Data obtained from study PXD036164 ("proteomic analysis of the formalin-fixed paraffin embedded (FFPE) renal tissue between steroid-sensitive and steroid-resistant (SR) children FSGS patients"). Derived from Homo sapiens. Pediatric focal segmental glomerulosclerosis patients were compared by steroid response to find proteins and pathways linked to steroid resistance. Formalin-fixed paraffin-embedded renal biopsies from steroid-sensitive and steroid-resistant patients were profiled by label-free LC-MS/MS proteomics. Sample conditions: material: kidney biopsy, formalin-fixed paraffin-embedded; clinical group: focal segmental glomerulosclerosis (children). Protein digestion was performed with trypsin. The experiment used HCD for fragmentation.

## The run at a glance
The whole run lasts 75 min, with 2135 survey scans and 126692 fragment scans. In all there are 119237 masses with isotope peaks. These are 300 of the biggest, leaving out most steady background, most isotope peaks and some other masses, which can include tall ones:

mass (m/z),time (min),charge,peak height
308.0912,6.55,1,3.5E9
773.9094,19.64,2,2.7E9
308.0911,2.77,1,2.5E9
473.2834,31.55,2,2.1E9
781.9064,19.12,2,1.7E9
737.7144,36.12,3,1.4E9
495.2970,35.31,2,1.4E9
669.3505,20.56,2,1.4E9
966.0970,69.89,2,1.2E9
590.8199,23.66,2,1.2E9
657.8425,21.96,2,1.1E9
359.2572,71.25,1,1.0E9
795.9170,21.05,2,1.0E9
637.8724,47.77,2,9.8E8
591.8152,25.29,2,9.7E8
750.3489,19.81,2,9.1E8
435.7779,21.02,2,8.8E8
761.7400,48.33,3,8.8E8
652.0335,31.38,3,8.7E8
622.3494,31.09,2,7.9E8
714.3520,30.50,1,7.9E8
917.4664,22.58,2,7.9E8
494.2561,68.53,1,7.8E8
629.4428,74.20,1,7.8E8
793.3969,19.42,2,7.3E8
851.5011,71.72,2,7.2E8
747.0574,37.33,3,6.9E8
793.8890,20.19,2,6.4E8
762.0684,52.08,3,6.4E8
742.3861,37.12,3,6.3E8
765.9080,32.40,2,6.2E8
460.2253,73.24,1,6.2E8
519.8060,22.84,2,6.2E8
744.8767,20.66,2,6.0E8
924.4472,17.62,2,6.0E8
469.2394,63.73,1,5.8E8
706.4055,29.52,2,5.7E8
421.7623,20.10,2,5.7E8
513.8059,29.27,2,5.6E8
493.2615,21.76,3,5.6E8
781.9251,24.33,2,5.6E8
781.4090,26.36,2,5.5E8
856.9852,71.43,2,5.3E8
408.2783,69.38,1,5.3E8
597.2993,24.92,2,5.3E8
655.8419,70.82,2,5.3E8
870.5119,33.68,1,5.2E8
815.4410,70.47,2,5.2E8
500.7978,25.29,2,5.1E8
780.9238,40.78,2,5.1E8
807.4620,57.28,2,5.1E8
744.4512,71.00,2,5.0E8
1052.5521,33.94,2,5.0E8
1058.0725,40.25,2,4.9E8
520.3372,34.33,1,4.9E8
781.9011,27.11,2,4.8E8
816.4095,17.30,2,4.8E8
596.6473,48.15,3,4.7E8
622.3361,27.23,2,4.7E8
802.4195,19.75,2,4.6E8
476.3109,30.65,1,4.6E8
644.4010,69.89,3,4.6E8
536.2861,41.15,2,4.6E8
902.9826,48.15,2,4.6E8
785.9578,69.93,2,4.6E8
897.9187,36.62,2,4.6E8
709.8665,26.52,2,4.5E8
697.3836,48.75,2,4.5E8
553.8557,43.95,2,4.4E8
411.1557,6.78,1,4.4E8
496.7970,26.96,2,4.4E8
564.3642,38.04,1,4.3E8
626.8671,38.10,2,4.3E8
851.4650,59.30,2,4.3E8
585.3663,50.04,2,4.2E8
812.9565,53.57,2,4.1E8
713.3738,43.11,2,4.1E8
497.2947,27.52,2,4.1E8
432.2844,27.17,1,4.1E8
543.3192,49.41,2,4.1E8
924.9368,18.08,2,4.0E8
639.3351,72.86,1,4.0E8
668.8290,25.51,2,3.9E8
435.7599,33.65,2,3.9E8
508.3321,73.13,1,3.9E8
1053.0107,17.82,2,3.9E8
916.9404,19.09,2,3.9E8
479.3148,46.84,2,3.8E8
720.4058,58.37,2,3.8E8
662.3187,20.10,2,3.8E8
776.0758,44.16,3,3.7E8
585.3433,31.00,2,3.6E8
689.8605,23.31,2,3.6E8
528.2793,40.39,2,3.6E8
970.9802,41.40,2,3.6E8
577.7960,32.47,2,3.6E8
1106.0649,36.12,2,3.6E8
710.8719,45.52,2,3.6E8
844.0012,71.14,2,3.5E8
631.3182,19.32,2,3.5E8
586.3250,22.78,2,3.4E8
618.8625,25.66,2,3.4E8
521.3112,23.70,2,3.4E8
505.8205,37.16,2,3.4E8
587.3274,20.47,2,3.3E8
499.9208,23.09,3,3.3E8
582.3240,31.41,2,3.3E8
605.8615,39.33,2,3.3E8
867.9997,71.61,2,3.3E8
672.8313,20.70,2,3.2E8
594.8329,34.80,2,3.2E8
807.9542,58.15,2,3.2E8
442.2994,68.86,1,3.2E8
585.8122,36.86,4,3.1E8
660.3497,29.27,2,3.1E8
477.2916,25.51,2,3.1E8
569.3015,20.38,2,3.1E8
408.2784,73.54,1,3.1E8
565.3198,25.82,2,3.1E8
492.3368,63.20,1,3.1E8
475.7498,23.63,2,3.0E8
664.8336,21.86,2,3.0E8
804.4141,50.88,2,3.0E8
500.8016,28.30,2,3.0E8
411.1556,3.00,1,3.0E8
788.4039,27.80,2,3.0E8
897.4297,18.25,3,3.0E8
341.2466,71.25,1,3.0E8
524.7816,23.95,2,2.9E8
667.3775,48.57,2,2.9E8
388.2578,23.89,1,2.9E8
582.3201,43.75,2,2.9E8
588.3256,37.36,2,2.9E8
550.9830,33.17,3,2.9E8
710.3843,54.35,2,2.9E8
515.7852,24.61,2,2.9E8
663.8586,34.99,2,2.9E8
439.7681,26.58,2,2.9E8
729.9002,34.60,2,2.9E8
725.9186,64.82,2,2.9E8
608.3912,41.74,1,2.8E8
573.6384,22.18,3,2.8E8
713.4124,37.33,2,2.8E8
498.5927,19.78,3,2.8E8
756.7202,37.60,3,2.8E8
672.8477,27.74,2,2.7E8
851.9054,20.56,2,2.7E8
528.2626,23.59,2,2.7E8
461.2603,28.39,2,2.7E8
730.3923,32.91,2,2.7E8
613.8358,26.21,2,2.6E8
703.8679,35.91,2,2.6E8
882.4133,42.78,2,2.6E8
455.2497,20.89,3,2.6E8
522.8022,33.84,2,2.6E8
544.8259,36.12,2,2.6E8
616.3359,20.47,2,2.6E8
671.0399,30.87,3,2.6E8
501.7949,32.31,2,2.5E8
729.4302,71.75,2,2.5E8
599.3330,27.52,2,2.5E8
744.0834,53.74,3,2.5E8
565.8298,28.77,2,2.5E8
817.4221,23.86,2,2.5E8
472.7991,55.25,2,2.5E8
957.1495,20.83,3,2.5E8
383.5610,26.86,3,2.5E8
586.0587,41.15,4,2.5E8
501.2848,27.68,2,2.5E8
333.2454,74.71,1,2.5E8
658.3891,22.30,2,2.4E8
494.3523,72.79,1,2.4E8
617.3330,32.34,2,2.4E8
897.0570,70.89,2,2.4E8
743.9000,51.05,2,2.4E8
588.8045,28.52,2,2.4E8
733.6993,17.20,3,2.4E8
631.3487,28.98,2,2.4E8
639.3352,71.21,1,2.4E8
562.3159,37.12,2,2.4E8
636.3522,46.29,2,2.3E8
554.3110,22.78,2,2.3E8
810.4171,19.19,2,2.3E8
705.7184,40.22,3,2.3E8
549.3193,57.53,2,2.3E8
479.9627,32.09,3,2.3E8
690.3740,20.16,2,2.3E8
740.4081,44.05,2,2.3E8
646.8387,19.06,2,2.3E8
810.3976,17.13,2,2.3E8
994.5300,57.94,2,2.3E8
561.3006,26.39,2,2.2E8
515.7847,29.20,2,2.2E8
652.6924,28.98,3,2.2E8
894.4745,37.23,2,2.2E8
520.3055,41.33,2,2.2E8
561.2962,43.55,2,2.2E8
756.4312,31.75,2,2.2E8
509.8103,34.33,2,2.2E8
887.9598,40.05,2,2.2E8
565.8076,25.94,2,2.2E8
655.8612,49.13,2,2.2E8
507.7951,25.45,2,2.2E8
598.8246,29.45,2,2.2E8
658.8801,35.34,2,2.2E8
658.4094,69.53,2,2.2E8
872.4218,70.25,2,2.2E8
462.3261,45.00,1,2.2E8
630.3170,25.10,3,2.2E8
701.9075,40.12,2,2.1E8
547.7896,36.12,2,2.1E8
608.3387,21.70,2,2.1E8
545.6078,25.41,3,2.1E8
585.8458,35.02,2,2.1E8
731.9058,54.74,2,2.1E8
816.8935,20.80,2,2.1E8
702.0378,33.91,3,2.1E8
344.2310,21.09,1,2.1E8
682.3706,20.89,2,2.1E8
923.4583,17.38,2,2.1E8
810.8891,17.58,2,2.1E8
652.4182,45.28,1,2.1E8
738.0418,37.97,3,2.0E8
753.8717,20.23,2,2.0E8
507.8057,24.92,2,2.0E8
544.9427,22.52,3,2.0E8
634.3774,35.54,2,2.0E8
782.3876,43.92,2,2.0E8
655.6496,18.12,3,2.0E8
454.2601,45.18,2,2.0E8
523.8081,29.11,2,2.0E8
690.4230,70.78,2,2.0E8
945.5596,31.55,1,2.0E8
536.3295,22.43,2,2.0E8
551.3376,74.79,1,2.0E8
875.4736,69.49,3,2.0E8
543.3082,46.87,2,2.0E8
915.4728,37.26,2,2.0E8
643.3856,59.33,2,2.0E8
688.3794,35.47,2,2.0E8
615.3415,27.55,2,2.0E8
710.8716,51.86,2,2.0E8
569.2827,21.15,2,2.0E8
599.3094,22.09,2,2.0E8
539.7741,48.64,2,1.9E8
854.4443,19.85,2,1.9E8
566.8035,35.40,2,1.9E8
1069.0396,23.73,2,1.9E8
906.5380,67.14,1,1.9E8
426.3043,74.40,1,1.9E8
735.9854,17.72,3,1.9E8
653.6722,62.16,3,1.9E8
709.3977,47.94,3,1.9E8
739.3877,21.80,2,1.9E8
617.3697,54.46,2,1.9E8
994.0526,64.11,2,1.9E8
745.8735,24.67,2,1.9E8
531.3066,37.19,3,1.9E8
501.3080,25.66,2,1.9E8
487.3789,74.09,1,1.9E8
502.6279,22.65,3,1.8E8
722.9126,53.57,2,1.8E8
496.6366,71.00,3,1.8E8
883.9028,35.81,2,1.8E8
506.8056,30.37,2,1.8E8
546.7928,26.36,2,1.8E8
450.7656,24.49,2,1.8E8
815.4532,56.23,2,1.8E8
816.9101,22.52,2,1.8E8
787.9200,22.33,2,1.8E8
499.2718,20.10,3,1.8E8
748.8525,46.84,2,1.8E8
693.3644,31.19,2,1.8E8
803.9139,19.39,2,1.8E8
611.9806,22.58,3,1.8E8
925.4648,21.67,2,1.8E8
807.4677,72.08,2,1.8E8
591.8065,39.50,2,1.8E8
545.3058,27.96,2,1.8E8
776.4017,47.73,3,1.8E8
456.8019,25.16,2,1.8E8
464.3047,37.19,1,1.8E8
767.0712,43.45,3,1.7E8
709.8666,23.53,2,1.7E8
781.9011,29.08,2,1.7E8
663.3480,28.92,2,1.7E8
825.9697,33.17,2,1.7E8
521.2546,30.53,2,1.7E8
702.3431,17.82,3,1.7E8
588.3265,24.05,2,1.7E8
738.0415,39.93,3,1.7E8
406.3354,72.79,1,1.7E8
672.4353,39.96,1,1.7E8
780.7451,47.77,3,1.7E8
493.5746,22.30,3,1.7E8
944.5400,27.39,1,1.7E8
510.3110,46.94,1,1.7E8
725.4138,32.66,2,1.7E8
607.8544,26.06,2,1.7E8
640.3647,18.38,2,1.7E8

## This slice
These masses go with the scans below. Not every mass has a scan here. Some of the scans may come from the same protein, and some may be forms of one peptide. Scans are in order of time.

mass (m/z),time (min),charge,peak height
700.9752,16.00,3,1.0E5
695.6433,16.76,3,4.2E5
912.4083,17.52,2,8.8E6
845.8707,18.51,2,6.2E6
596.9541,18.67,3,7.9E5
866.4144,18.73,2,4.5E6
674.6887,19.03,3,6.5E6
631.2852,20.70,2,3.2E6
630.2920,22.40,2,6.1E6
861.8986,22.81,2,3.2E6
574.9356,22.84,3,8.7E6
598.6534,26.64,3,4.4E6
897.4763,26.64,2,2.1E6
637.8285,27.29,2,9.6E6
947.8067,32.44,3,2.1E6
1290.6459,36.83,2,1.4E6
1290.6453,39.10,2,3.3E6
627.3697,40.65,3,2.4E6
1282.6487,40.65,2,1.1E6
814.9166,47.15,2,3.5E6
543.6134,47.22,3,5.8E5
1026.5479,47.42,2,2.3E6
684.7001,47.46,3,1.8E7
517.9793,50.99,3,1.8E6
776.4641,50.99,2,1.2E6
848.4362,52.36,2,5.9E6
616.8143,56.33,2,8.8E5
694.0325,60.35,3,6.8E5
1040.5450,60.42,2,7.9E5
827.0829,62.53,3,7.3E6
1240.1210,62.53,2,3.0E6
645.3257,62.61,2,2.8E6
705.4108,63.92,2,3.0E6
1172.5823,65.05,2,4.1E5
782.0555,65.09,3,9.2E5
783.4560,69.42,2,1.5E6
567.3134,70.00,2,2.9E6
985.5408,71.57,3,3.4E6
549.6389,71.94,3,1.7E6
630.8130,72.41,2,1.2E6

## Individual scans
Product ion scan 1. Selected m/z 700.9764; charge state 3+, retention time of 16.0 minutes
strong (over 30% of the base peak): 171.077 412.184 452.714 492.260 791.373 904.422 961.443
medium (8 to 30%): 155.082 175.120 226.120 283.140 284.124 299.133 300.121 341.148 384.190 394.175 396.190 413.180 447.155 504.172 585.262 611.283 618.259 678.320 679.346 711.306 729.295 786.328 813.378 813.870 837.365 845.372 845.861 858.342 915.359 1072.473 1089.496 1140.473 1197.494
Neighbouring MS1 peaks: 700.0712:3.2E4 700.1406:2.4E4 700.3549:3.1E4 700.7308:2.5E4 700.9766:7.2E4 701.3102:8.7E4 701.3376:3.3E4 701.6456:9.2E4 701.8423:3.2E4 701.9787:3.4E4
Call: GP[Oxidation]P[Oxidation]GAP[Oxidation]GEM[Oxidation]GPQGP[Oxidation]P[Oxidation]GEP[Oxidation]GFR - likely, 70%
Peak labels: {"155.08": "int(GP)", "171.08": "b2", "175.12": "y1", "226.12": "int(PQ)", "283.14": "int(GPQ)", "284.12": "b3", "300.12": "int(P[Oxidation]GE)", "341.15": "b4", "384.19": "a5", "394.18": "b5-18", "396.19": "y7^2", "412.18": "b5", "447.16": "int(P[Oxidation]GEM[Oxidation])", "452.71": "y8^2", "492.26": "y4", "585.26": "y11-17^2", "678.32": "y6", "711.31": "b8", "791.37": "y7", "845.37": "y16^2", "858.34": "b9", "904.42": "y8", "915.36": "b10", "961.44": "y9", "1072.47": "y10-17", "1089.50": "y10", "1140.47": "b12", "1197.49": "b13"}

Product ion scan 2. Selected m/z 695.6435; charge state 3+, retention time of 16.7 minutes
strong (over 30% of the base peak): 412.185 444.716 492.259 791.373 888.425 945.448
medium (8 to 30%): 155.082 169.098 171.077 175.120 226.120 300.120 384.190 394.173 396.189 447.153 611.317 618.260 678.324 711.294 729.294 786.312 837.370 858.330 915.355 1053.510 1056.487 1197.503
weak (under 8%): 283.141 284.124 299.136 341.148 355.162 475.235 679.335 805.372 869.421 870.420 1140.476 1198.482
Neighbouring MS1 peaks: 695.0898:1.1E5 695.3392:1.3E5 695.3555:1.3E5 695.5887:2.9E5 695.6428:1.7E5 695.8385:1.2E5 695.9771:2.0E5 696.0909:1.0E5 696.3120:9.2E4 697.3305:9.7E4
Call: GP[Oxidation]P[Oxidation]GAP[Oxidation]GEM[Oxidation]GPQGPP[Oxidation]GEP[Oxidation]GFR - likely, 70%
Peak labels: {"155.08": "int(GP)", "171.08": "b2", "175.12": "y1", "226.12": "int(PQ)", "283.14": "int(GPQ)", "284.12": "b3", "299.14": "int(GAP[Oxidation]G)", "300.12": "int(P[Oxidation]GE)", "341.15": "b4", "355.16": "int(P[Oxidation]P[Oxidation]GA)", "384.19": "a5", "394.17": "b5-18", "396.19": "y7^2", "412.19": "b5", "444.72": "y8^2", "447.15": "int(P[Oxidation]GEM[Oxidation])", "475.24": "y4-17", "492.26": "y4", "678.32": "y6", "711.29": "b8", "791.37": "y7", "805.37": "y16-64^2", "837.37": "y16^2", "858.33": "b9", "870.42": "y8-18", "888.43": "y8", "915.36": "b10", "945.45": "y9", "1056.49": "y10-17", "1140.48": "b12"}

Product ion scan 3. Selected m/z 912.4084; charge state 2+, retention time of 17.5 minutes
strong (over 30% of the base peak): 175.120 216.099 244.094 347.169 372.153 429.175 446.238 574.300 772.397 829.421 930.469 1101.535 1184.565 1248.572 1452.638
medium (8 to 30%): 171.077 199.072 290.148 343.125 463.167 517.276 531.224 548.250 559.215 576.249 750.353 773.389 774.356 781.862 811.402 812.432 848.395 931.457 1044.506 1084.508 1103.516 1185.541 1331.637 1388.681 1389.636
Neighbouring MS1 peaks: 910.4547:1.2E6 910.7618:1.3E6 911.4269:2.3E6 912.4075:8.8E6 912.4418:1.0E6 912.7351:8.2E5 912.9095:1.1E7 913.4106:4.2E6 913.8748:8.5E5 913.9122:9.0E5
Call: [Carbamidomethyl]-GEQGFM[Oxidation]GNTGPTGAVGDR - likely, 70%
Peak labels: {"175.12": "y1", "216.10": "a2", "244.09": "b2", "290.15": "y2", "347.17": "y3", "372.15": "b3", "429.18": "b4", "446.24": "y4", "517.28": "y5", "548.25": "a5", "559.22": "b5-17", "574.30": "y6", "576.25": "b5", "772.40": "y8", "781.86": "y16-18^2", "829.42": "y9", "930.47": "y10", "1044.51": "y11", "1084.51": "y12-17", "1101.54": "y12", "1184.57": "y13-64", "1248.57": "y13", "1331.64": "y14-64"}

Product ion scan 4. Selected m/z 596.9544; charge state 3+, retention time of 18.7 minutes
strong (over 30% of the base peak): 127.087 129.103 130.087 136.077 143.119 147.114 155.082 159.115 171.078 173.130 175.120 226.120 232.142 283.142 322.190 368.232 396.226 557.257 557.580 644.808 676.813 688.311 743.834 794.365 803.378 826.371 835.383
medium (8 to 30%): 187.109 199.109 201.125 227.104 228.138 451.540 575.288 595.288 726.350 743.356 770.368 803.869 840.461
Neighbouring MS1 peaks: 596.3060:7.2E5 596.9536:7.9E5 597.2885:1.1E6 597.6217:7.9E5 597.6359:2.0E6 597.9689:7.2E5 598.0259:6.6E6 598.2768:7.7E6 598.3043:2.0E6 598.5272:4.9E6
Call: VSVQPEESYSH[Carbamidomethyl]WQR - long shot, 35%
Peak labels: {"136.08": "Y immonium", "159.12": "a2", "175.12": "y1", "187.11": "b2", "396.23": "b4-18", "688.31": "y10^2", "743.83": "b12^2", "770.37": "y5"}

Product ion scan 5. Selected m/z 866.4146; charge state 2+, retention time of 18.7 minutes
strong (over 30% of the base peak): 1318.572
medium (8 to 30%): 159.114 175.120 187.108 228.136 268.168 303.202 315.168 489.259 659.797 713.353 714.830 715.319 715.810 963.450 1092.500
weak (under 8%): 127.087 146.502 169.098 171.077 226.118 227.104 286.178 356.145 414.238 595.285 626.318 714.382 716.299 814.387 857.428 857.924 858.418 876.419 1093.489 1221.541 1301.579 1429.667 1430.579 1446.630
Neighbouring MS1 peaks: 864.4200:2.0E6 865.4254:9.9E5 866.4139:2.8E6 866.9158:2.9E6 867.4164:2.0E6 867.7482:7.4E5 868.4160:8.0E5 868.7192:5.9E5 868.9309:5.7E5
Call: VSVQPEESYSHWQR - near certain, 99%
Peak labels: {"159.11": "a2", "169.10": "b2-18", "175.12": "y1", "187.11": "b2", "227.10": "int(PE)", "228.14": "int(VQ)", "268.17": "b3-18", "286.18": "b3", "315.17": "int(SVQ)", "356.15": "int(PEE)", "414.24": "b4", "489.26": "y3", "626.32": "y4", "659.80": "y10^2", "713.35": "y5", "714.83": "y11-18^2", "715.32": "b12^2", "858.42": "y6-18", "876.42": "y6", "963.45": "y7", "1092.50": "y8", "1221.54": "y9", "1301.58": "y10-17", "1318.57": "y10", "1446.63": "y11"}

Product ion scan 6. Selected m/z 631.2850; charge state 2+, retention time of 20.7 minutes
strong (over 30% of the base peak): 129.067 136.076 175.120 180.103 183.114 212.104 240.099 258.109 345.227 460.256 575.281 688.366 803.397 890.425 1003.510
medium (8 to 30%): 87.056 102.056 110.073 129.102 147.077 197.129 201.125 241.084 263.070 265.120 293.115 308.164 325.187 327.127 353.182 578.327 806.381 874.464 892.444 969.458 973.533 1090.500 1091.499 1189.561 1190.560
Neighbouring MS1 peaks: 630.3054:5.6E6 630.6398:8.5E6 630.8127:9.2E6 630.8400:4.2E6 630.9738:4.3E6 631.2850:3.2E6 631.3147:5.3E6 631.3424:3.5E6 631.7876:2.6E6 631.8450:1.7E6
Call: YEYGTLDNMR - very likely, 90%
Peak labels: {"87.06": "N immonium", "102.06": "E immonium", "136.08": "Y immonium", "175.12": "y1", "265.12": "a2", "293.12": "b2", "806.38": "y7", "969.46": "y8"}
Apparently also in the isolation window: EQISDIDDAVR [z=2] - b2 258.11, y3 345.23, y5 575.28, y6 688.37, y8 890.43, y9 1003.51

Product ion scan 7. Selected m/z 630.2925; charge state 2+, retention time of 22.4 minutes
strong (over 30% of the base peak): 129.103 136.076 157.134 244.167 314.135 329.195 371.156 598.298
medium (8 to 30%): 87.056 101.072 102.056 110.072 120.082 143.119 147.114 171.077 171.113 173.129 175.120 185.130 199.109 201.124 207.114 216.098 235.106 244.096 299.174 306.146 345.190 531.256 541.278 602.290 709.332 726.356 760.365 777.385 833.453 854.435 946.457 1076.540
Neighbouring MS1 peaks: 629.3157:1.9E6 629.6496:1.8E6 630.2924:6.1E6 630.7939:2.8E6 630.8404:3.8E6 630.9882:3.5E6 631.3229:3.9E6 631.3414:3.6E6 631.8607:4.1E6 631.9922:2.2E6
Call: [Formyl]-GLDGYQGPDGPR - very likely, 90%
Peak labels: {"101.07": "Q immonium", "136.08": "Y immonium", "171.11": "a2", "175.12": "y1", "199.11": "b2", "314.14": "b3", "329.20": "y3", "371.16": "b4", "541.28": "y5", "598.30": "y6", "709.33": "y7-17", "726.36": "y7"}

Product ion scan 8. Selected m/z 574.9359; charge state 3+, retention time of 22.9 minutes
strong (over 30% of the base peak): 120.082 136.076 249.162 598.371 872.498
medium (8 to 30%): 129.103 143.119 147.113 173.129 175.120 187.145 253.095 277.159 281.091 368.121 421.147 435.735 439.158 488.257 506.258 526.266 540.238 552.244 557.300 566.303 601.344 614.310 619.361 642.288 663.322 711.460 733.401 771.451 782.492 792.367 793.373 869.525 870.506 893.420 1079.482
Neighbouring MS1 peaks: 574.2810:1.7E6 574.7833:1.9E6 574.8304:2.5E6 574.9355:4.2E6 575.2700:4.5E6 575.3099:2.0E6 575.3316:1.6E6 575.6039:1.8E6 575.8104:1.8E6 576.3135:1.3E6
Call: YLYGFGETEHTSYR - near certain, 99%
Peak labels: {"120.08": "F immonium", "136.08": "Y immonium", "175.12": "y1", "249.16": "a2", "277.16": "b2", "526.27": "y4", "540.24": "y9^2", "642.29": "y11^2", "663.32": "y5", "792.37": "y6", "893.42": "y7", "1079.48": "y9"}
Apparently also in the isolation window: LYTGLIQGQR [z=2] - y4 488.26, y5 601.34, y7 771.45, y8 872.50

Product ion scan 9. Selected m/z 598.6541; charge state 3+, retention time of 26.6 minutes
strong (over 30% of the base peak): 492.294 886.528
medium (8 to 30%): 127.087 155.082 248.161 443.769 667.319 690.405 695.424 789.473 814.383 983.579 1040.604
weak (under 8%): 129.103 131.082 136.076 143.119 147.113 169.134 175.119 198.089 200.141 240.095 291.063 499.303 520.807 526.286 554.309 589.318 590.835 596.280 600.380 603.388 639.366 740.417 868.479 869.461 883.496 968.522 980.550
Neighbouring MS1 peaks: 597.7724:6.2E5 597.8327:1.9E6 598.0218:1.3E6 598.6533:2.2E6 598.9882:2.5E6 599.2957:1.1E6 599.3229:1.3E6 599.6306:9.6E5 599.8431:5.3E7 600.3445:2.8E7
Call: SSVHANAFPSTPVNPLR - very likely, 90%
Peak labels: {"175.12": "y1", "499.30": "y4", "590.84": "y11-18^2", "596.28": "b6", "667.32": "b7", "695.42": "y6", "814.38": "b8", "883.50": "y8", "980.55": "y9"}

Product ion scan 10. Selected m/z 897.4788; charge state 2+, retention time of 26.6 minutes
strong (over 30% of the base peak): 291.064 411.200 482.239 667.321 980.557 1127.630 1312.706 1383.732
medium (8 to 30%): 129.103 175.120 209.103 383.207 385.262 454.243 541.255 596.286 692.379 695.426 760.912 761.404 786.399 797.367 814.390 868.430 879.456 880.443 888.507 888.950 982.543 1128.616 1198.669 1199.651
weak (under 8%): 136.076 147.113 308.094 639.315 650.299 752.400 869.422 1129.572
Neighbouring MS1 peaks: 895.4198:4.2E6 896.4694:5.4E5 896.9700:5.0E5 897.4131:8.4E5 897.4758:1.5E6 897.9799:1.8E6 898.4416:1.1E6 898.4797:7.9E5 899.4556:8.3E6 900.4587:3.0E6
Same neutral mass as scan 9, in a different charge state and at about the same time. Recurring here: scan 9's b6, b7, b8, y1, y6 and y9.
Call: SSVHANAFPSTPVNPLR - near certain, 99%
Peak labels: {"175.12": "y1", "209.10": "int(HA)", "383.21": "a4", "385.26": "y3", "411.20": "b4", "454.24": "a5", "482.24": "b5", "541.26": "b11-18^2", "596.29": "b6", "639.32": "b13-18^2", "650.30": "b7-17", "667.32": "b7", "692.38": "y13^2", "695.43": "y6", "752.40": "y14-17^2", "760.91": "y14^2", "786.40": "a8", "797.37": "b8-17", "814.39": "b8", "888.95": "precursor-17^2", "980.56": "y9", "1127.63": "y10", "1198.67": "y11", "1312.71": "y12", "1383.73": "y13"}

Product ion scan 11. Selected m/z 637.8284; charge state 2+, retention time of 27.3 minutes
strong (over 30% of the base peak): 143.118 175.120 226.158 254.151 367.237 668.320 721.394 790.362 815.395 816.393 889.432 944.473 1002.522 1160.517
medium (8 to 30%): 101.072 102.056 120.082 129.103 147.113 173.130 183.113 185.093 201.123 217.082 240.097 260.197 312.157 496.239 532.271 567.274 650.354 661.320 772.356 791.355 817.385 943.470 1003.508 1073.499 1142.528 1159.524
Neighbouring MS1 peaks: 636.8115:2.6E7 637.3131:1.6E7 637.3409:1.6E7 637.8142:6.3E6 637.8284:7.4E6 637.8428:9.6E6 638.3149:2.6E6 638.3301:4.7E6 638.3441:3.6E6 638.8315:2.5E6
Call: DPNNLAFNEIK - very likely, 90%
Peak labels: {"102.06": "E immonium", "120.08": "F immonium", "129.10": "y1-18", "147.11": "y1", "185.09": "a2", "260.20": "y2", "650.35": "y5", "721.39": "y6", "772.36": "b7"}

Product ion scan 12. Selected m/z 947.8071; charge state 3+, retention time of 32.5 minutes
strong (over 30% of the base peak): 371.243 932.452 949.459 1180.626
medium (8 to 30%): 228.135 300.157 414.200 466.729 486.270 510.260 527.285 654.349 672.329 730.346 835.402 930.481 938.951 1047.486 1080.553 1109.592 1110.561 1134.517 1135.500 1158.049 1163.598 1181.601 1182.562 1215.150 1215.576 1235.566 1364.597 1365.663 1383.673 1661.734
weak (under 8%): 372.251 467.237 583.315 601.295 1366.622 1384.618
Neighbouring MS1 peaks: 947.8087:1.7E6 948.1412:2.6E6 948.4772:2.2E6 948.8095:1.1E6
Call: IGELNPEDK[Methyl]VAPTVETSDPYADDPVR - toss-up, 50% / IGELNPE[Methyl]DKVAPTVETSDPYADDPVR - long shot, 20% / IGELNPED[Methyl]KVAPTVETSDPYADDPVR - long shot, 15%
Positional isomers that this scan does not fully resolve.
Peak labels under the best match: {"228.14": "int(LN)", "300.16": "b3", "371.24": "y3", "414.20": "int(GELN)", "466.73": "y8^2", "486.27": "y4", "510.26": "b5-17", "527.29": "b5", "583.32": "int(PEDK[Methyl]V)", "601.30": "y5", "654.35": "int(PEDK[Methyl]VA)", "672.33": "y6", "835.40": "y7", "932.45": "y8", "1047.49": "y9", "1109.59": "b10", "1134.52": "y10", "1158.05": "y21^2", "1163.60": "b11-17", "1180.63": "b11", "1235.57": "y11", "1364.60": "y12", "1661.73": "y15"}

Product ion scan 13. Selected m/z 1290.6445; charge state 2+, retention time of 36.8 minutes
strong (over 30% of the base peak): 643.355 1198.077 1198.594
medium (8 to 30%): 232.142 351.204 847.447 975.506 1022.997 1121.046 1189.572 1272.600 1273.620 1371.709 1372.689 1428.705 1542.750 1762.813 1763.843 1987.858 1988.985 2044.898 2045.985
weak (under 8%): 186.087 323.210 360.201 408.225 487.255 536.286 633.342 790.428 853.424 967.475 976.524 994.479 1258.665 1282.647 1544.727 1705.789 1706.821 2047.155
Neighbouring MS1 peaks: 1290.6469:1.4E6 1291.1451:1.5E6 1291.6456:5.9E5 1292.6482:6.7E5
Call: GQPGPVGPQGYNGP[Oxidation]P[Oxidation]GLQGFP[Oxidation]GLQGR - likely, 75%
Peak labels: {"186.09": "b2", "232.14": "y2", "351.20": "int(PGPV)", "360.20": "y3", "408.23": "int(PGPVG)", "536.29": "b6", "643.36": "y6", "790.43": "y7", "847.45": "y8", "853.42": "y16^2", "975.51": "y9", "994.48": "y19^2", "1023.00": "y20^2", "1121.05": "y22^2", "1189.57": "y24-17^2", "1198.08": "y24^2", "1258.67": "y12", "1371.71": "y13", "1428.71": "y14", "1542.75": "y15"}

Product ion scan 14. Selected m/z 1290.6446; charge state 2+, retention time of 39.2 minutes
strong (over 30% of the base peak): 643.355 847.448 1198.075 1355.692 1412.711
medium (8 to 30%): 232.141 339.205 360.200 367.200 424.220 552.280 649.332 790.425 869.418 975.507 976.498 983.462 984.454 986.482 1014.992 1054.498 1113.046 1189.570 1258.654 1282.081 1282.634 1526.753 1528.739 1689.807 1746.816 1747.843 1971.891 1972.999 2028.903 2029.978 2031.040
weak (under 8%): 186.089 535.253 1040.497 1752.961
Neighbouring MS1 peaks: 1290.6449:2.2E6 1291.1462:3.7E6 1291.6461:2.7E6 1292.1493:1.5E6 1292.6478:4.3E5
Call: GQP[Oxidation]GPVGPQGYNGPP[Oxidation]GLQGFP[Oxidation]GLQGR - likely, 70%
Peak labels: {"186.09": "b2", "232.14": "y2", "360.20": "y3", "367.20": "int(P[Oxidation]GPV)", "424.22": "int(P[Oxidation]GPVG)", "535.25": "b6-17", "552.28": "b6", "643.36": "y6", "790.43": "y7", "847.45": "y8", "975.51": "y9", "986.48": "y19^2", "1014.99": "y20^2", "1054.50": "b11", "1113.05": "y22^2", "1189.57": "y24-17^2", "1198.08": "y24^2", "1258.65": "y12", "1355.69": "y13", "1412.71": "y14", "1526.75": "y15", "1689.81": "y16"}

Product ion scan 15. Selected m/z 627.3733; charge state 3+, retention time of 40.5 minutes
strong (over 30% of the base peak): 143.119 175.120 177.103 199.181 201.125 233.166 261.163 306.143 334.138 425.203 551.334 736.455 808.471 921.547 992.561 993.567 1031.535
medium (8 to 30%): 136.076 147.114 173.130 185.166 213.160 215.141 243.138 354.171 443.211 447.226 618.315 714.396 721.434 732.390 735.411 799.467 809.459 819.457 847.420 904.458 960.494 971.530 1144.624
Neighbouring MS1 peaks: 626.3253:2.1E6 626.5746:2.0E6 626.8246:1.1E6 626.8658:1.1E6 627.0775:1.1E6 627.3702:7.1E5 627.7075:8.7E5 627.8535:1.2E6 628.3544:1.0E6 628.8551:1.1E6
Call: KNPLGLIIALDENK[Methyl]EAK - long shot, 20% / KNPLGLIIALDE[Methyl]NKEAK - long shot, 10% / KNPLGLIIALDENKE[Methyl]AK - long shot, 10%
Positional isomers that this scan does not fully resolve.
Peak labels under the best match: {"147.11": "y1", "201.13": "y2-17", "714.40": "y13^2", "732.39": "y6", "847.42": "y7", "960.49": "y8", "1031.54": "y9", "1144.62": "y10"}

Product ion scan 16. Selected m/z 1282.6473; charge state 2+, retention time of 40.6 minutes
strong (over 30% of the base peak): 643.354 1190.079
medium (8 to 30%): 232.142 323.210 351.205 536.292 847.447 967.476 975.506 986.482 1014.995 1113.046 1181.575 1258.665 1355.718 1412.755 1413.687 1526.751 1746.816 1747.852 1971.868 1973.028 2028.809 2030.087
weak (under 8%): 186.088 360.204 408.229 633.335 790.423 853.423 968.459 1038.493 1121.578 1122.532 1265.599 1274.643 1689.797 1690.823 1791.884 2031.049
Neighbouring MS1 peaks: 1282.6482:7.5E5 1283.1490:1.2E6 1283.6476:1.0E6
Call: GQPGPVGPQGYNGPP[Oxidation]GLQGFP[Oxidation]GLQGR - likely, 70%
Peak labels: {"186.09": "b2", "232.14": "y2", "351.21": "int(PGPV)", "360.20": "y3", "408.23": "int(PGPVG)", "536.29": "b6", "643.35": "y6", "790.42": "y7", "847.45": "y8", "975.51": "y9", "986.48": "y19^2", "1015.00": "y20^2", "1038.49": "b11", "1113.05": "y22^2", "1181.58": "y24-17^2", "1190.08": "y24^2", "1258.67": "y12", "1355.72": "y13", "1412.76": "y14", "1526.75": "y15"}

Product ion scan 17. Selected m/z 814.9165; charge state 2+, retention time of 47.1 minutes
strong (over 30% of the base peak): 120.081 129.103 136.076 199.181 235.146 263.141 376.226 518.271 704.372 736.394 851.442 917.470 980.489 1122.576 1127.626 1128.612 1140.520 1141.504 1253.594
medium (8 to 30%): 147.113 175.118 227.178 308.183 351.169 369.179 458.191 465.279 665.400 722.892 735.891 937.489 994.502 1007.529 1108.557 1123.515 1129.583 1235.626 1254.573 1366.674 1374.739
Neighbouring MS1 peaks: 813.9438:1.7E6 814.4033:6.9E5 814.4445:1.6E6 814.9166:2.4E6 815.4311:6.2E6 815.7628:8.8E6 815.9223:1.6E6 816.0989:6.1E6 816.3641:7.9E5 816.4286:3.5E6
Call: VYLLC[Carbamidomethyl]EFSVTQNR - near certain, 99%
Peak labels: {"120.08": "F immonium", "136.08": "Y immonium", "175.12": "y1", "199.18": "int(LL-28)", "227.18": "int(LL)", "235.15": "a2", "263.14": "b2", "376.23": "b3", "518.27": "y4", "704.37": "y6", "851.44": "y7", "980.49": "y8", "1140.52": "y9", "1253.59": "y10", "1366.67": "y11"}

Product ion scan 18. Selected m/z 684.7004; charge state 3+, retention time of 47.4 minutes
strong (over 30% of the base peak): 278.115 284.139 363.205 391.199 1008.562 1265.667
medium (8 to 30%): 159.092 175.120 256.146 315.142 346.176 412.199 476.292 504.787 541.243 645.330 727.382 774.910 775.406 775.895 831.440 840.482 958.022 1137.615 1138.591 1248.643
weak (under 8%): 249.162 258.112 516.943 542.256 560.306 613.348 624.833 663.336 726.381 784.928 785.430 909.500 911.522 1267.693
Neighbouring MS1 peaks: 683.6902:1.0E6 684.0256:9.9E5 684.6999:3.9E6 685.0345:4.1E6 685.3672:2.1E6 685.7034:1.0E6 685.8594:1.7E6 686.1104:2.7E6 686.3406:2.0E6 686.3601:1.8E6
Call: GGYILPWQEPALNTHLSR - near certain, 99%
Peak labels: {"159.09": "W immonium", "175.12": "y1", "256.15": "int(PW-28)", "258.11": "int(QE)", "278.12": "b3", "284.14": "int(PW)", "363.21": "a4", "391.20": "b4", "412.20": "int(PWQ)", "504.79": "y9^2", "541.24": "int(PWQE)", "560.31": "y10-18^2", "613.35": "y5", "624.83": "y11-17^2", "726.38": "y12^2", "727.38": "y6", "774.91": "y13^2", "775.41": "y13^2 isotope", "831.44": "y14^2", "840.48": "y7", "911.52": "y8", "1008.56": "y9", "1137.62": "y10", "1248.64": "y11-17", "1265.67": "y11"}

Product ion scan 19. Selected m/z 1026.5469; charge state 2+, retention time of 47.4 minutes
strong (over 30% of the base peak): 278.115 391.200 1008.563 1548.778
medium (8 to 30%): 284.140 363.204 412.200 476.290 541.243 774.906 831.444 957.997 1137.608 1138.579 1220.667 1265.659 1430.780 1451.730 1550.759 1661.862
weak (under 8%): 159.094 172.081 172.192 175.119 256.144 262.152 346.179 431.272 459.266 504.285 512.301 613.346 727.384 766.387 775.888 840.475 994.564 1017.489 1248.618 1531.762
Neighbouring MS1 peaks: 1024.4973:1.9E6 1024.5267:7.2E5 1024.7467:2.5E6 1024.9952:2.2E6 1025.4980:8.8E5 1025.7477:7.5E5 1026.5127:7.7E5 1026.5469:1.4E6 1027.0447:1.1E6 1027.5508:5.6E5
Same neutral mass as scan 18, at another charge and at about the same time. Recurring here: that scan's y5, y6, y7, y9, y10, y11, y13^2 and y14^2.
Call: GGYILPWQEPALNTHLSR - near certain, 99%
Peak labels: {"159.09": "W immonium", "175.12": "y1", "256.14": "int(PW-28)", "262.15": "y2", "278.12": "b3", "284.14": "int(PW)", "363.20": "a4", "391.20": "b4", "412.20": "int(PWQ)", "476.29": "a5", "504.29": "b5", "512.30": "y4", "541.24": "int(PWQE)", "613.35": "y5", "727.38": "y6", "766.39": "y13-17^2", "774.91": "y13^2", "831.44": "y14^2", "840.48": "y7", "1008.56": "y9", "1137.61": "y10", "1248.62": "y11-17", "1265.66": "y11", "1451.73": "y12", "1531.76": "y13-17", "1548.78": "y13", "1661.86": "y14"}

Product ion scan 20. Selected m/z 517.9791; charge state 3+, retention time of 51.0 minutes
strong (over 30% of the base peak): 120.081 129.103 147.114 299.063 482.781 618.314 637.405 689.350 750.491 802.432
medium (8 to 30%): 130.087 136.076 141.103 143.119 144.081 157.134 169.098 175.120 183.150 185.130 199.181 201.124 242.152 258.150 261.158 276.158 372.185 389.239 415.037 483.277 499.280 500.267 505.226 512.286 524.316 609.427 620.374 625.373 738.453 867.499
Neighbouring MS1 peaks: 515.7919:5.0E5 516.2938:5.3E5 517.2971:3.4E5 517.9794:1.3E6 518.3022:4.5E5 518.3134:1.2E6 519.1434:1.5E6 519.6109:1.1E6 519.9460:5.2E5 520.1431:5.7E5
Call: K[Methyl]NPLGLIIALDENK - very likely, 85%
Peak labels: {"129.10": "y1-18", "130.09": "y1-17", "147.11": "y1", "157.13": "int(IA-28)", "169.10": "b3-17^2", "185.13": "int(IA)", "261.16": "y2", "372.19": "y3-18", "505.23": "y4", "524.32": "b5", "618.31": "y5", "620.37": "b6-17", "637.41": "b6", "689.35": "y6", "750.49": "b7", "802.43": "y7"}

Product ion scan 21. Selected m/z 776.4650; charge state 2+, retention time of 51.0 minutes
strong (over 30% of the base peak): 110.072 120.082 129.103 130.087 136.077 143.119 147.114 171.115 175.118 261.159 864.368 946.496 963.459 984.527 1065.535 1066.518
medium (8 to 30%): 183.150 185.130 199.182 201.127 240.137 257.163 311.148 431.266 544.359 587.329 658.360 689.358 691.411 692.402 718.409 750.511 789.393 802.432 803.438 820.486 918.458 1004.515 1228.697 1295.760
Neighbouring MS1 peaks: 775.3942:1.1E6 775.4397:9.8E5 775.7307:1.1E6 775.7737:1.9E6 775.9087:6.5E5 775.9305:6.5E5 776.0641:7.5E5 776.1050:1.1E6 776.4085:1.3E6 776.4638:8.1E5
Call: K[Methyl]NPLGLIIALDENK - toss-up, 40%
Peak labels: {"129.10": "y1-18", "130.09": "y1-17", "147.11": "y1", "240.14": "b2-17", "257.16": "b2", "261.16": "y2", "689.36": "y6", "802.43": "y7", "803.44": "y7 isotope", "1295.76": "y12"}

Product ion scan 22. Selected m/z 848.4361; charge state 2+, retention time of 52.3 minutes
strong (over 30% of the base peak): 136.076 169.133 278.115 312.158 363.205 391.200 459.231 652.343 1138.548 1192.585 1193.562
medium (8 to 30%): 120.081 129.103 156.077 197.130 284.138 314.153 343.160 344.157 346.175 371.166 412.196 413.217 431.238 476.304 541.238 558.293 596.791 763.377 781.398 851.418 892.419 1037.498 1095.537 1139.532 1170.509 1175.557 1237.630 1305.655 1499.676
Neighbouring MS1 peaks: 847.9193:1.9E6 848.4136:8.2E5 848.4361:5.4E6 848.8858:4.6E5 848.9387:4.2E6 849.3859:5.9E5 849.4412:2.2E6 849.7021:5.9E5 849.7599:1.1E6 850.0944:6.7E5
Against scan 19, the neutral mass is about 356.22 Da lighter. Recurring here: scan 19's b3 and b4. Moved by the same mass, divided by the ion's charge: that scan's y4 to 156.08 (y1 here), y6 to 371.17 (y3 here), y9 to 652.34 (y6 here), y10 to 781.40 (y7 here), y13^2 to 596.79 (y10^2 here).
Call: GGYILPWQEPALNTH - near certain, 99%
Peak labels: {"136.08": "Y immonium", "156.08": "y1", "278.12": "b3", "284.14": "int(PW)", "363.21": "a4", "371.17": "y3", "391.20": "b4", "412.20": "int(PWQ)", "596.79": "y10^2", "652.34": "y6", "763.38": "y7-18", "781.40": "y7", "892.42": "y8-17", "1095.54": "y9", "1175.56": "y10-17", "1192.59": "y10", "1305.66": "y11"}

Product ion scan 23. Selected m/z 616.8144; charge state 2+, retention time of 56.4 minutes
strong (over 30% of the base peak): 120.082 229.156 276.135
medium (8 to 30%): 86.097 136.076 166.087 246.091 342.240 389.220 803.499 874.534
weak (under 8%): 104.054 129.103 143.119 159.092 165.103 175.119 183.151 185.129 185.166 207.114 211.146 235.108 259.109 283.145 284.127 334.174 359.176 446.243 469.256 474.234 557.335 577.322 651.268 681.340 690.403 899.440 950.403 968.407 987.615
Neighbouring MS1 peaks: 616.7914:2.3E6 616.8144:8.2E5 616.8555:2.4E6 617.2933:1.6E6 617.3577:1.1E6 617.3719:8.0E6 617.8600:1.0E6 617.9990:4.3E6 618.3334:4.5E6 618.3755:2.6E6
Call: AYVAFPDFFR - near certain, 99%
Peak labels: {"120.08": "F immonium", "136.08": "Y immonium", "175.12": "y1", "207.11": "a2", "235.11": "b2", "334.17": "b3", "469.26": "y3", "681.34": "y5", "899.44": "y7"}

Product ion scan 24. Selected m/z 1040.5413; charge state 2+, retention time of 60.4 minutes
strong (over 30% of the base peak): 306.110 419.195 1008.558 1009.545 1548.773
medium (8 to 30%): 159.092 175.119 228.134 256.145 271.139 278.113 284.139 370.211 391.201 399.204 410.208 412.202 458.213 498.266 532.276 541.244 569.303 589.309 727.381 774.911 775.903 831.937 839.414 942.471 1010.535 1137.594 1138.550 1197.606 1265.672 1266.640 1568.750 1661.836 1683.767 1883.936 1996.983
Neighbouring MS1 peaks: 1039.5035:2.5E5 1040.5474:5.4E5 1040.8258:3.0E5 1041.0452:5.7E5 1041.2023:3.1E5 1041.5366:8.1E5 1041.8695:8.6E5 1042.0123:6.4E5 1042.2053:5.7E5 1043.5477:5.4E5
Relative to scan 18, this peptide measures about 27.99 Da heavier. The peaks in common include that scan's y1, y6, y9, y10, y11 and y13^2. Moved by the same mass: that scan's b3 to 306.11, b4 to 419.20.
Call: [Formyl]-GGYILPWQEPALNTHLSR - likely, 80%
Peak labels: {"159.09": "W immonium", "175.12": "y1", "228.13": "int(LN)", "256.15": "int(PW-28)", "278.11": "a3", "284.14": "int(PW)", "306.11": "b3", "419.20": "b4", "532.28": "b5", "541.24": "int(PWQE)", "569.30": "y10^2", "727.38": "y6", "774.91": "y13^2", "1008.56": "y9", "1137.59": "y10", "1265.67": "y11", "1548.77": "y13", "1568.75": "b14"}

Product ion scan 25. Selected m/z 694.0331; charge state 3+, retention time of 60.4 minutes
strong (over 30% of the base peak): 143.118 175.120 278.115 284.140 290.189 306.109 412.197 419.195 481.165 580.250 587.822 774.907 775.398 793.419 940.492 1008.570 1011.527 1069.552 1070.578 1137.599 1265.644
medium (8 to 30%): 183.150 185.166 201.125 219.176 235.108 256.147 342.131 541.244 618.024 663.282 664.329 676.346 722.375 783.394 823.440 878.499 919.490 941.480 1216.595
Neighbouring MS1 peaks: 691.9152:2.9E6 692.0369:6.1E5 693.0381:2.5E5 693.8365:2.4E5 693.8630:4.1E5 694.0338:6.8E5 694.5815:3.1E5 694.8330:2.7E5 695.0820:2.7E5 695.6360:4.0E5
Call: [Formyl]-GGYILPWQEPALNTHLSR - long shot, 35%
Peak labels: {"175.12": "y1", "278.12": "a3", "306.11": "b3", "412.20": "int(PWQ)", "419.20": "b4", "541.24": "int(PWQE)", "774.91": "y13^2", "823.44": "y7-17", "1008.57": "y9", "1137.60": "y10", "1265.64": "y11"}

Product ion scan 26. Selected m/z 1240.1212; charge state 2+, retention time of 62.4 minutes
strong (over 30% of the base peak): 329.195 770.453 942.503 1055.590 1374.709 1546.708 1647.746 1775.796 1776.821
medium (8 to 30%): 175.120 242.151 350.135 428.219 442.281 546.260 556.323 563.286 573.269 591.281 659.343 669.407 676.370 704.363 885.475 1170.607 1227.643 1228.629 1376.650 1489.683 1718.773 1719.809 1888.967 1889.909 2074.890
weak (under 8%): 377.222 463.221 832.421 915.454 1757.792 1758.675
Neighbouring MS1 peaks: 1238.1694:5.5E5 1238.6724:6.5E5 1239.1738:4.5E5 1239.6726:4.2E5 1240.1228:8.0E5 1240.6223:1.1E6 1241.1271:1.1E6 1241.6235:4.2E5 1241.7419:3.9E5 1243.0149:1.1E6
Call: AGLYGEIGATGDFGDIGDTINLPGR - near certain, 99%
Peak labels: {"175.12": "y1", "242.15": "b3", "329.20": "y3", "350.14": "int(YGE)", "442.28": "y4", "463.22": "int(LYGE)", "556.32": "y5", "563.29": "a6", "573.27": "b6-18", "591.28": "b6", "669.41": "y6", "676.37": "a7", "704.36": "b7", "770.45": "y7", "832.42": "b9", "885.48": "y8", "915.45": "b10-18", "942.50": "y9", "1055.59": "y10", "1170.61": "y11", "1227.64": "y12", "1374.71": "y13", "1888.97": "y19"}

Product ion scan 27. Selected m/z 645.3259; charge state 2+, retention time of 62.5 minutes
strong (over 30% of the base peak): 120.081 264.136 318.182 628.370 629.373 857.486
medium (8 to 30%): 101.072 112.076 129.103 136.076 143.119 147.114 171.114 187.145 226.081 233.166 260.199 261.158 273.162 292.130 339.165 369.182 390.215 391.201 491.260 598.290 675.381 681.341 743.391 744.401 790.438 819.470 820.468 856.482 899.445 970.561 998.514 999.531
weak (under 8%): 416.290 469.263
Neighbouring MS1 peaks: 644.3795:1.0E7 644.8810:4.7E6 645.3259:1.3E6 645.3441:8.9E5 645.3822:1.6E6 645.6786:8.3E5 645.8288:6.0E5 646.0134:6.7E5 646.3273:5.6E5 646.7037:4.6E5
Call: [Carbamidomethyl]-AYVAFPDFFR - long shot, 35%
Peak labels: {"101.07": "a1", "120.08": "F immonium", "136.08": "Y immonium", "264.14": "a2", "292.13": "b2", "318.18": "int(VAF)", "391.20": "b3", "469.26": "y3", "681.34": "y5", "899.45": "y7", "998.51": "y8"}

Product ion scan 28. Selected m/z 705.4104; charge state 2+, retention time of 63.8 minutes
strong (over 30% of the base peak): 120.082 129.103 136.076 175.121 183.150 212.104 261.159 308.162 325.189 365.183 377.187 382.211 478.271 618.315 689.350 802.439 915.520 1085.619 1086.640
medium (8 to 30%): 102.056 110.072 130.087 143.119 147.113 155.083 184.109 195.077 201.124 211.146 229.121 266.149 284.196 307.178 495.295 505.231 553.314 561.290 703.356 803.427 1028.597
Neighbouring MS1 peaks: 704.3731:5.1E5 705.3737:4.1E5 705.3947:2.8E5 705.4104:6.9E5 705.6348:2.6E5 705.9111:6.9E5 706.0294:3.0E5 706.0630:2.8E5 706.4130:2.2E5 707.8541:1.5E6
Compared with scan 20, the neutral mass is about 142.11 Da lighter. The peaks in common include that scan's y1, y2, y4, y5, y6 and y7. Shifted by that mass: scan 20's b5 to 382.21 (b4 here), b6 to 495.30 (b5 here).
Call: NPLGLIIALDENK - near certain, 99%
Peak labels: {"102.06": "E immonium", "129.10": "y1-18", "130.09": "y1-17", "147.11": "y1", "183.15": "int(PL-28)", "184.11": "a2", "195.08": "b2-17", "201.12": "int(LD-28)", "211.15": "int(PL)", "212.10": "b2", "229.12": "int(LD)", "261.16": "y2", "307.18": "b3-18", "308.16": "b3-17", "325.19": "b3", "365.18": "b4-17", "382.21": "b4", "478.27": "b5-17", "495.30": "b5", "505.23": "y4", "618.32": "y5", "689.35": "y6", "802.44": "y7", "915.52": "y8", "1028.60": "y9", "1085.62": "y10"}

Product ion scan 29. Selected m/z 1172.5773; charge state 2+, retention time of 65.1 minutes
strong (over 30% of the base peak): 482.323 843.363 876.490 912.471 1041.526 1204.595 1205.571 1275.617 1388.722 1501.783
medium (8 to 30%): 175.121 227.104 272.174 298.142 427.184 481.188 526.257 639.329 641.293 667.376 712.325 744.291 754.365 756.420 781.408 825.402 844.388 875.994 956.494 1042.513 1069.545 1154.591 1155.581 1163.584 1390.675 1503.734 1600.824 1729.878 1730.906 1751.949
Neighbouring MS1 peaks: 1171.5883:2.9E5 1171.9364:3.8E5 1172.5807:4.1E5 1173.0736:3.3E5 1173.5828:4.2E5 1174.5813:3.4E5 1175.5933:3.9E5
Call: AMDPEAEVLLAYEMNGQPLPR - near certain, 99%
Peak labels: {"175.12": "y1", "227.10": "int(PE)", "272.17": "y2", "298.14": "int(PEA)", "427.18": "int(PEAE)", "526.26": "int(PEAEV)", "667.38": "y6", "744.29": "b7", "843.36": "b8", "912.47": "y8", "956.49": "y17-18^2", "1041.53": "y9", "1069.55": "b10", "1163.58": "precursor-18^2", "1204.60": "y10", "1275.62": "y11", "1388.72": "y12", "1501.78": "y13", "1600.82": "y14", "1729.88": "y15"}

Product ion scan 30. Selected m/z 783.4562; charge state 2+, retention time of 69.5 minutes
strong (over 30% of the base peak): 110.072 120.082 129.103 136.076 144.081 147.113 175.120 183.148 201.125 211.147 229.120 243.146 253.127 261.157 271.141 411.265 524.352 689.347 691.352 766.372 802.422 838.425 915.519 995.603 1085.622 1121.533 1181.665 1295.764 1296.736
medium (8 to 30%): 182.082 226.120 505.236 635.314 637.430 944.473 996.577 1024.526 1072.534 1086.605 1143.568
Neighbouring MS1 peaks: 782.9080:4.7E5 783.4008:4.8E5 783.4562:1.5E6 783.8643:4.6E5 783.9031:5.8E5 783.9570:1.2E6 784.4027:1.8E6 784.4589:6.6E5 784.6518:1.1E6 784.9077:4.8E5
Compared with scan 20, the neutral mass is about 13.98 Da heavier. Shared peaks include scan 20's y1, y2 and y6.
Call: K[Formyl]NPLGLIIALDENK - likely, 80% / [Formyl]-KNPLGLIIALDENK - long shot, 5%
Positional isomers that this scan does not fully resolve.
Peak labels under the best match: {"129.10": "a1", "147.11": "y1", "243.15": "a2", "253.13": "b2-18", "261.16": "y2", "271.14": "b2", "689.35": "y6", "915.52": "y8", "1085.62": "y10", "1295.76": "y12"}

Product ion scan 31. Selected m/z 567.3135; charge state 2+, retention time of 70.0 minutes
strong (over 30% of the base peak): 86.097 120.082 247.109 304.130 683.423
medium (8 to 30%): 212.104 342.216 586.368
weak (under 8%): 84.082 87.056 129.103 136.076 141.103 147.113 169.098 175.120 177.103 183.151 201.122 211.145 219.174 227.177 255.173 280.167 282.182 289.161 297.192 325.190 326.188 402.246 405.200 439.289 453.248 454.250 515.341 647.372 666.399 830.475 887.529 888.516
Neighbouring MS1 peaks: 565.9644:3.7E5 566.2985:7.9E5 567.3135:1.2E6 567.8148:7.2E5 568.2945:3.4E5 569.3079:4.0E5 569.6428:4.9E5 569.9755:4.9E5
Call: [Formyl]-FAGFPALINR - very likely, 85%
Peak labels: {"86.10": "L/I immonium", "87.06": "N immonium", "120.08": "F immonium", "141.10": "int(PA-28)", "169.10": "int(PA)", "175.12": "y1", "227.18": "int(LI)", "247.11": "b2", "282.18": "int(PAL)", "289.16": "y2", "304.13": "b3", "342.22": "y6^2", "402.25": "y3", "586.37": "y5", "666.40": "y6-17", "683.42": "y6"}

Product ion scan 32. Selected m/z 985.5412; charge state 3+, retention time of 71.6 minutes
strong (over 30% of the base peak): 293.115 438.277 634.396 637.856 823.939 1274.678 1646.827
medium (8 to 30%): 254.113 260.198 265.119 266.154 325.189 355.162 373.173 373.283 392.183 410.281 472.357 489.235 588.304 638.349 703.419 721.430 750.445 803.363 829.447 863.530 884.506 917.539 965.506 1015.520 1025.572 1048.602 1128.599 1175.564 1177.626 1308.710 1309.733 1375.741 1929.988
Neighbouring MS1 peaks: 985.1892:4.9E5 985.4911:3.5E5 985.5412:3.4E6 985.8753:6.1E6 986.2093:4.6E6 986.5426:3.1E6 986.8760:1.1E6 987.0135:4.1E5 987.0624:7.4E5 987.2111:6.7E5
Call: YEVPVPLNIPSVPSSTPEGQLYDVLIK - near certain, 99%
Peak labels: {"260.20": "y2", "265.12": "a2", "293.12": "b2", "325.19": "int(PLN)", "373.17": "int(PSST)", "373.28": "y3", "392.18": "b3", "472.36": "y4", "489.24": "b4", "588.30": "b5", "634.40": "int(PVPLNI)", "637.86": "y11^2", "750.45": "y6", "823.94": "y15^2", "863.53": "y7", "965.51": "y18^2", "1025.57": "b9", "1048.60": "y9", "1177.63": "y10", "1274.68": "y11", "1308.71": "b12", "1375.74": "y12", "1929.99": "y18"}

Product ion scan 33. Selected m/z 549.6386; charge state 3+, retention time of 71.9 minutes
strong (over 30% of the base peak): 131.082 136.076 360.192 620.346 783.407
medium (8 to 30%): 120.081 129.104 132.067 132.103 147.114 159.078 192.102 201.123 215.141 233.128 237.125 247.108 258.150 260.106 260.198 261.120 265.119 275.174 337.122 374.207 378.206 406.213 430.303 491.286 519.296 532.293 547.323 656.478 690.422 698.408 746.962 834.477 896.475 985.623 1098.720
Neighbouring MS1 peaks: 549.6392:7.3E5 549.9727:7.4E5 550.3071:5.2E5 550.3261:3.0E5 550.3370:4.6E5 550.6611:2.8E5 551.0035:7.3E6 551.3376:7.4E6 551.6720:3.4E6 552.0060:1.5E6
Call: YTLLPYLYTLMQK - near certain, 99%
Peak labels: {"129.10": "y1-18", "136.08": "Y immonium", "147.11": "y1", "215.14": "int(TL)", "237.13": "a2", "247.11": "b2-18", "258.15": "y2-17", "260.11": "int(MQ)", "265.12": "b2", "275.17": "y2", "360.19": "b3-18", "374.21": "int(LPY)", "378.21": "b3", "406.21": "y3", "491.29": "b4", "519.30": "y4", "620.35": "y5", "783.41": "y6", "896.48": "y7"}

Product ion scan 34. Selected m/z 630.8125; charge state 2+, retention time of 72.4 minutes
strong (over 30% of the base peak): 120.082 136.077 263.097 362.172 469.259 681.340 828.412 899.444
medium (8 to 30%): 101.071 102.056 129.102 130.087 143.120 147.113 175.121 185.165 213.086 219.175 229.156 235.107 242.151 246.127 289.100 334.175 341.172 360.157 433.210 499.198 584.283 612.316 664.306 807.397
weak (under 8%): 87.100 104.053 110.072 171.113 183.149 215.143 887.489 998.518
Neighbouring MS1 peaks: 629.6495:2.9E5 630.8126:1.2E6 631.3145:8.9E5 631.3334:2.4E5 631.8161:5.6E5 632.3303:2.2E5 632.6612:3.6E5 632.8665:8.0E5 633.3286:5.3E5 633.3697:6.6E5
Relative to scan 23, this peptide measures about 28.00 Da heavier. Recurring here: that scan's y1, y3, y5 and y7. Moved by the same mass: that scan's b2 to 263.10, b3 to 362.17.
Call: [Formyl]-AYVAFPDFFR - very likely, 90%
Peak labels: {"120.08": "F immonium", "136.08": "Y immonium", "143.12": "int(VA-28)", "171.11": "int(VA)", "175.12": "y1", "213.09": "int(PD)", "235.11": "a2", "263.10": "b2", "334.18": "a3", "341.17": "y5^2", "360.16": "int(FPD)", "362.17": "b3", "433.21": "b4", "469.26": "y3", "584.28": "y4", "664.31": "y5-17", "681.34": "y5", "828.41": "y6", "899.44": "y7", "998.52": "y8"}

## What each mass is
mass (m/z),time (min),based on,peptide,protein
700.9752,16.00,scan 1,GP[Oxidation]P[Oxidation]GAP[Oxidation]GEM[Oxidation]GPQGP[Oxidation]P[Oxidation]GEP[Oxidation]GFR (uncertain),"COL4A2, if the peptide is right"
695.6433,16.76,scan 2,GP[Oxidation]P[Oxidation]GAP[Oxidation]GEM[Oxidation]GPQGPP[Oxidation]GEP[Oxidation]GFR (uncertain),"COL4A2, if the peptide is right"
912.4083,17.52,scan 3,[Carbamidomethyl]-GEQGFM[Oxidation]GNTGPTGAVGDR (uncertain),"COL4A2, if the peptide is right"
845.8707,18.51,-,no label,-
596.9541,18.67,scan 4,VSVQPEESYSH[Carbamidomethyl]WQR (only a guess),"SUOX, if the peptide is right"
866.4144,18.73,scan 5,VSVQPEESYSHWQR,SUOX
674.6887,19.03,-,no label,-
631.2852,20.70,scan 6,YEYGTLDNMR,MGAM
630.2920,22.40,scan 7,[Formyl]-GLDGYQGPDGPR,COL4A2
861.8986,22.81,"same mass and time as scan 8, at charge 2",YLYGFGETEHTSYR,MGAM
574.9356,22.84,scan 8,YLYGFGETEHTSYR,MGAM
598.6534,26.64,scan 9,SSVHANAFPSTPVNPLR,MGAM
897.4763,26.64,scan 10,SSVHANAFPSTPVNPLR,MGAM
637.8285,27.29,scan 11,DPNNLAFNEIK,MGAM
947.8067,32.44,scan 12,IGELNPEDK[Methyl]VAPTVETSDPYADDPVR (site uncertain),SUOX
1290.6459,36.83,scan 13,GQPGPVGPQGYNGP[Oxidation]P[Oxidation]GLQGFP[Oxidation]GLQGR (uncertain),"COL4A2, if the peptide is right"
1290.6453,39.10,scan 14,GQP[Oxidation]GPVGPQGYNGPP[Oxidation]GLQGFP[Oxidation]GLQGR (uncertain),"COL4A2, if the peptide is right"
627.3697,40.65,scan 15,KNPLGLIIALDENK[Methyl]EAK (only a guess),"MGAM, if the peptide is right"
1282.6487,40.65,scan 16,GQPGPVGPQGYNGPP[Oxidation]GLQGFP[Oxidation]GLQGR (uncertain),"COL4A2, if the peptide is right"
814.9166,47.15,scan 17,VYLLC[Carbamidomethyl]EFSVTQNR,MGAM
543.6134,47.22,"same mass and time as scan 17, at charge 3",VYLLC[Carbamidomethyl]EFSVTQNR,MGAM
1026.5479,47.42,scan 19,GGYILPWQEPALNTHLSR,MGAM
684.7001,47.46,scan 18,GGYILPWQEPALNTHLSR,MGAM
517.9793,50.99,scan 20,K[Methyl]NPLGLIIALDENK,MGAM
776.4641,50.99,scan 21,K[Methyl]NPLGLIIALDENK (only a guess),"MGAM, if the peptide is right"
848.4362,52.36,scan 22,GGYILPWQEPALNTH,MGAM
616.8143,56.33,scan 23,AYVAFPDFFR,MGAM (or a close relative)
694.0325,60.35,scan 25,[Formyl]-GGYILPWQEPALNTHLSR (only a guess),"MGAM, if the peptide is right"
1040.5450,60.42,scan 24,[Formyl]-GGYILPWQEPALNTHLSR (uncertain),"MGAM, if the peptide is right"
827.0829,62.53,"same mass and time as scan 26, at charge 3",AGLYGEIGATGDFGDIGDTINLPGR,COL4A2
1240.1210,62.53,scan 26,AGLYGEIGATGDFGDIGDTINLPGR,COL4A2
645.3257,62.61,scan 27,[Carbamidomethyl]-AYVAFPDFFR (only a guess),"MGAM (or a close relative), if the peptide is right"
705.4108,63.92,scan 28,NPLGLIIALDENK,MGAM
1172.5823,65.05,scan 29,AMDPEAEVLLAYEMNGQPLPR,SUOX
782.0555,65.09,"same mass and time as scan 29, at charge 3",AMDPEAEVLLAYEMNGQPLPR,SUOX
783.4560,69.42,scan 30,K[Formyl]NPLGLIIALDENK (site uncertain),MGAM
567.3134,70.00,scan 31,[Formyl]-FAGFPALINR,MGAM
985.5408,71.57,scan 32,YEVPVPLNIPSVPSSTPEGQLYDVLIK,MGAM
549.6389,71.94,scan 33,YTLLPYLYTLMQK,MGAM
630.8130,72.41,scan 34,[Formyl]-AYVAFPDFFR,MGAM (or a close relative)

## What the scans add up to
- Scans 5, 12 and 29: 3 peptides of Sulfite oxidase, mitochondrial (SUOX, P51687). These scans cover residues 157-182, 339-359 and 384-397 of its 545 residues. Scan 4 may belong here too.
- Scans 6, 8, 9, 10, 11, 17, 18, 19, 20, 22, 23, 28, 30, 31, 32, 33 and 34: 13 peptides of Maltase-glucoamylase (MGAM, O43451). These scans cover residues 385-394, 835-848, 869-881, 893-903, 1295-1304, 1378-1387, 1613-1625, 1713-1730, 1919-1935, 1958-1984 and 2026-2039 of its 2753 residues. 1 of the peptides could also come from a close relative. Scans 15, 21, 24, 25 and 27 may belong here too.
- Scans 7 and 26: 2 peptides of Collagen alpha-2(IV) chain (COL4A2, P08572). These scans cover residues 323-334 and 1078-1102 of its 1712 residues. Scans 1, 2, 3, 13, 14 and 16 may belong here too.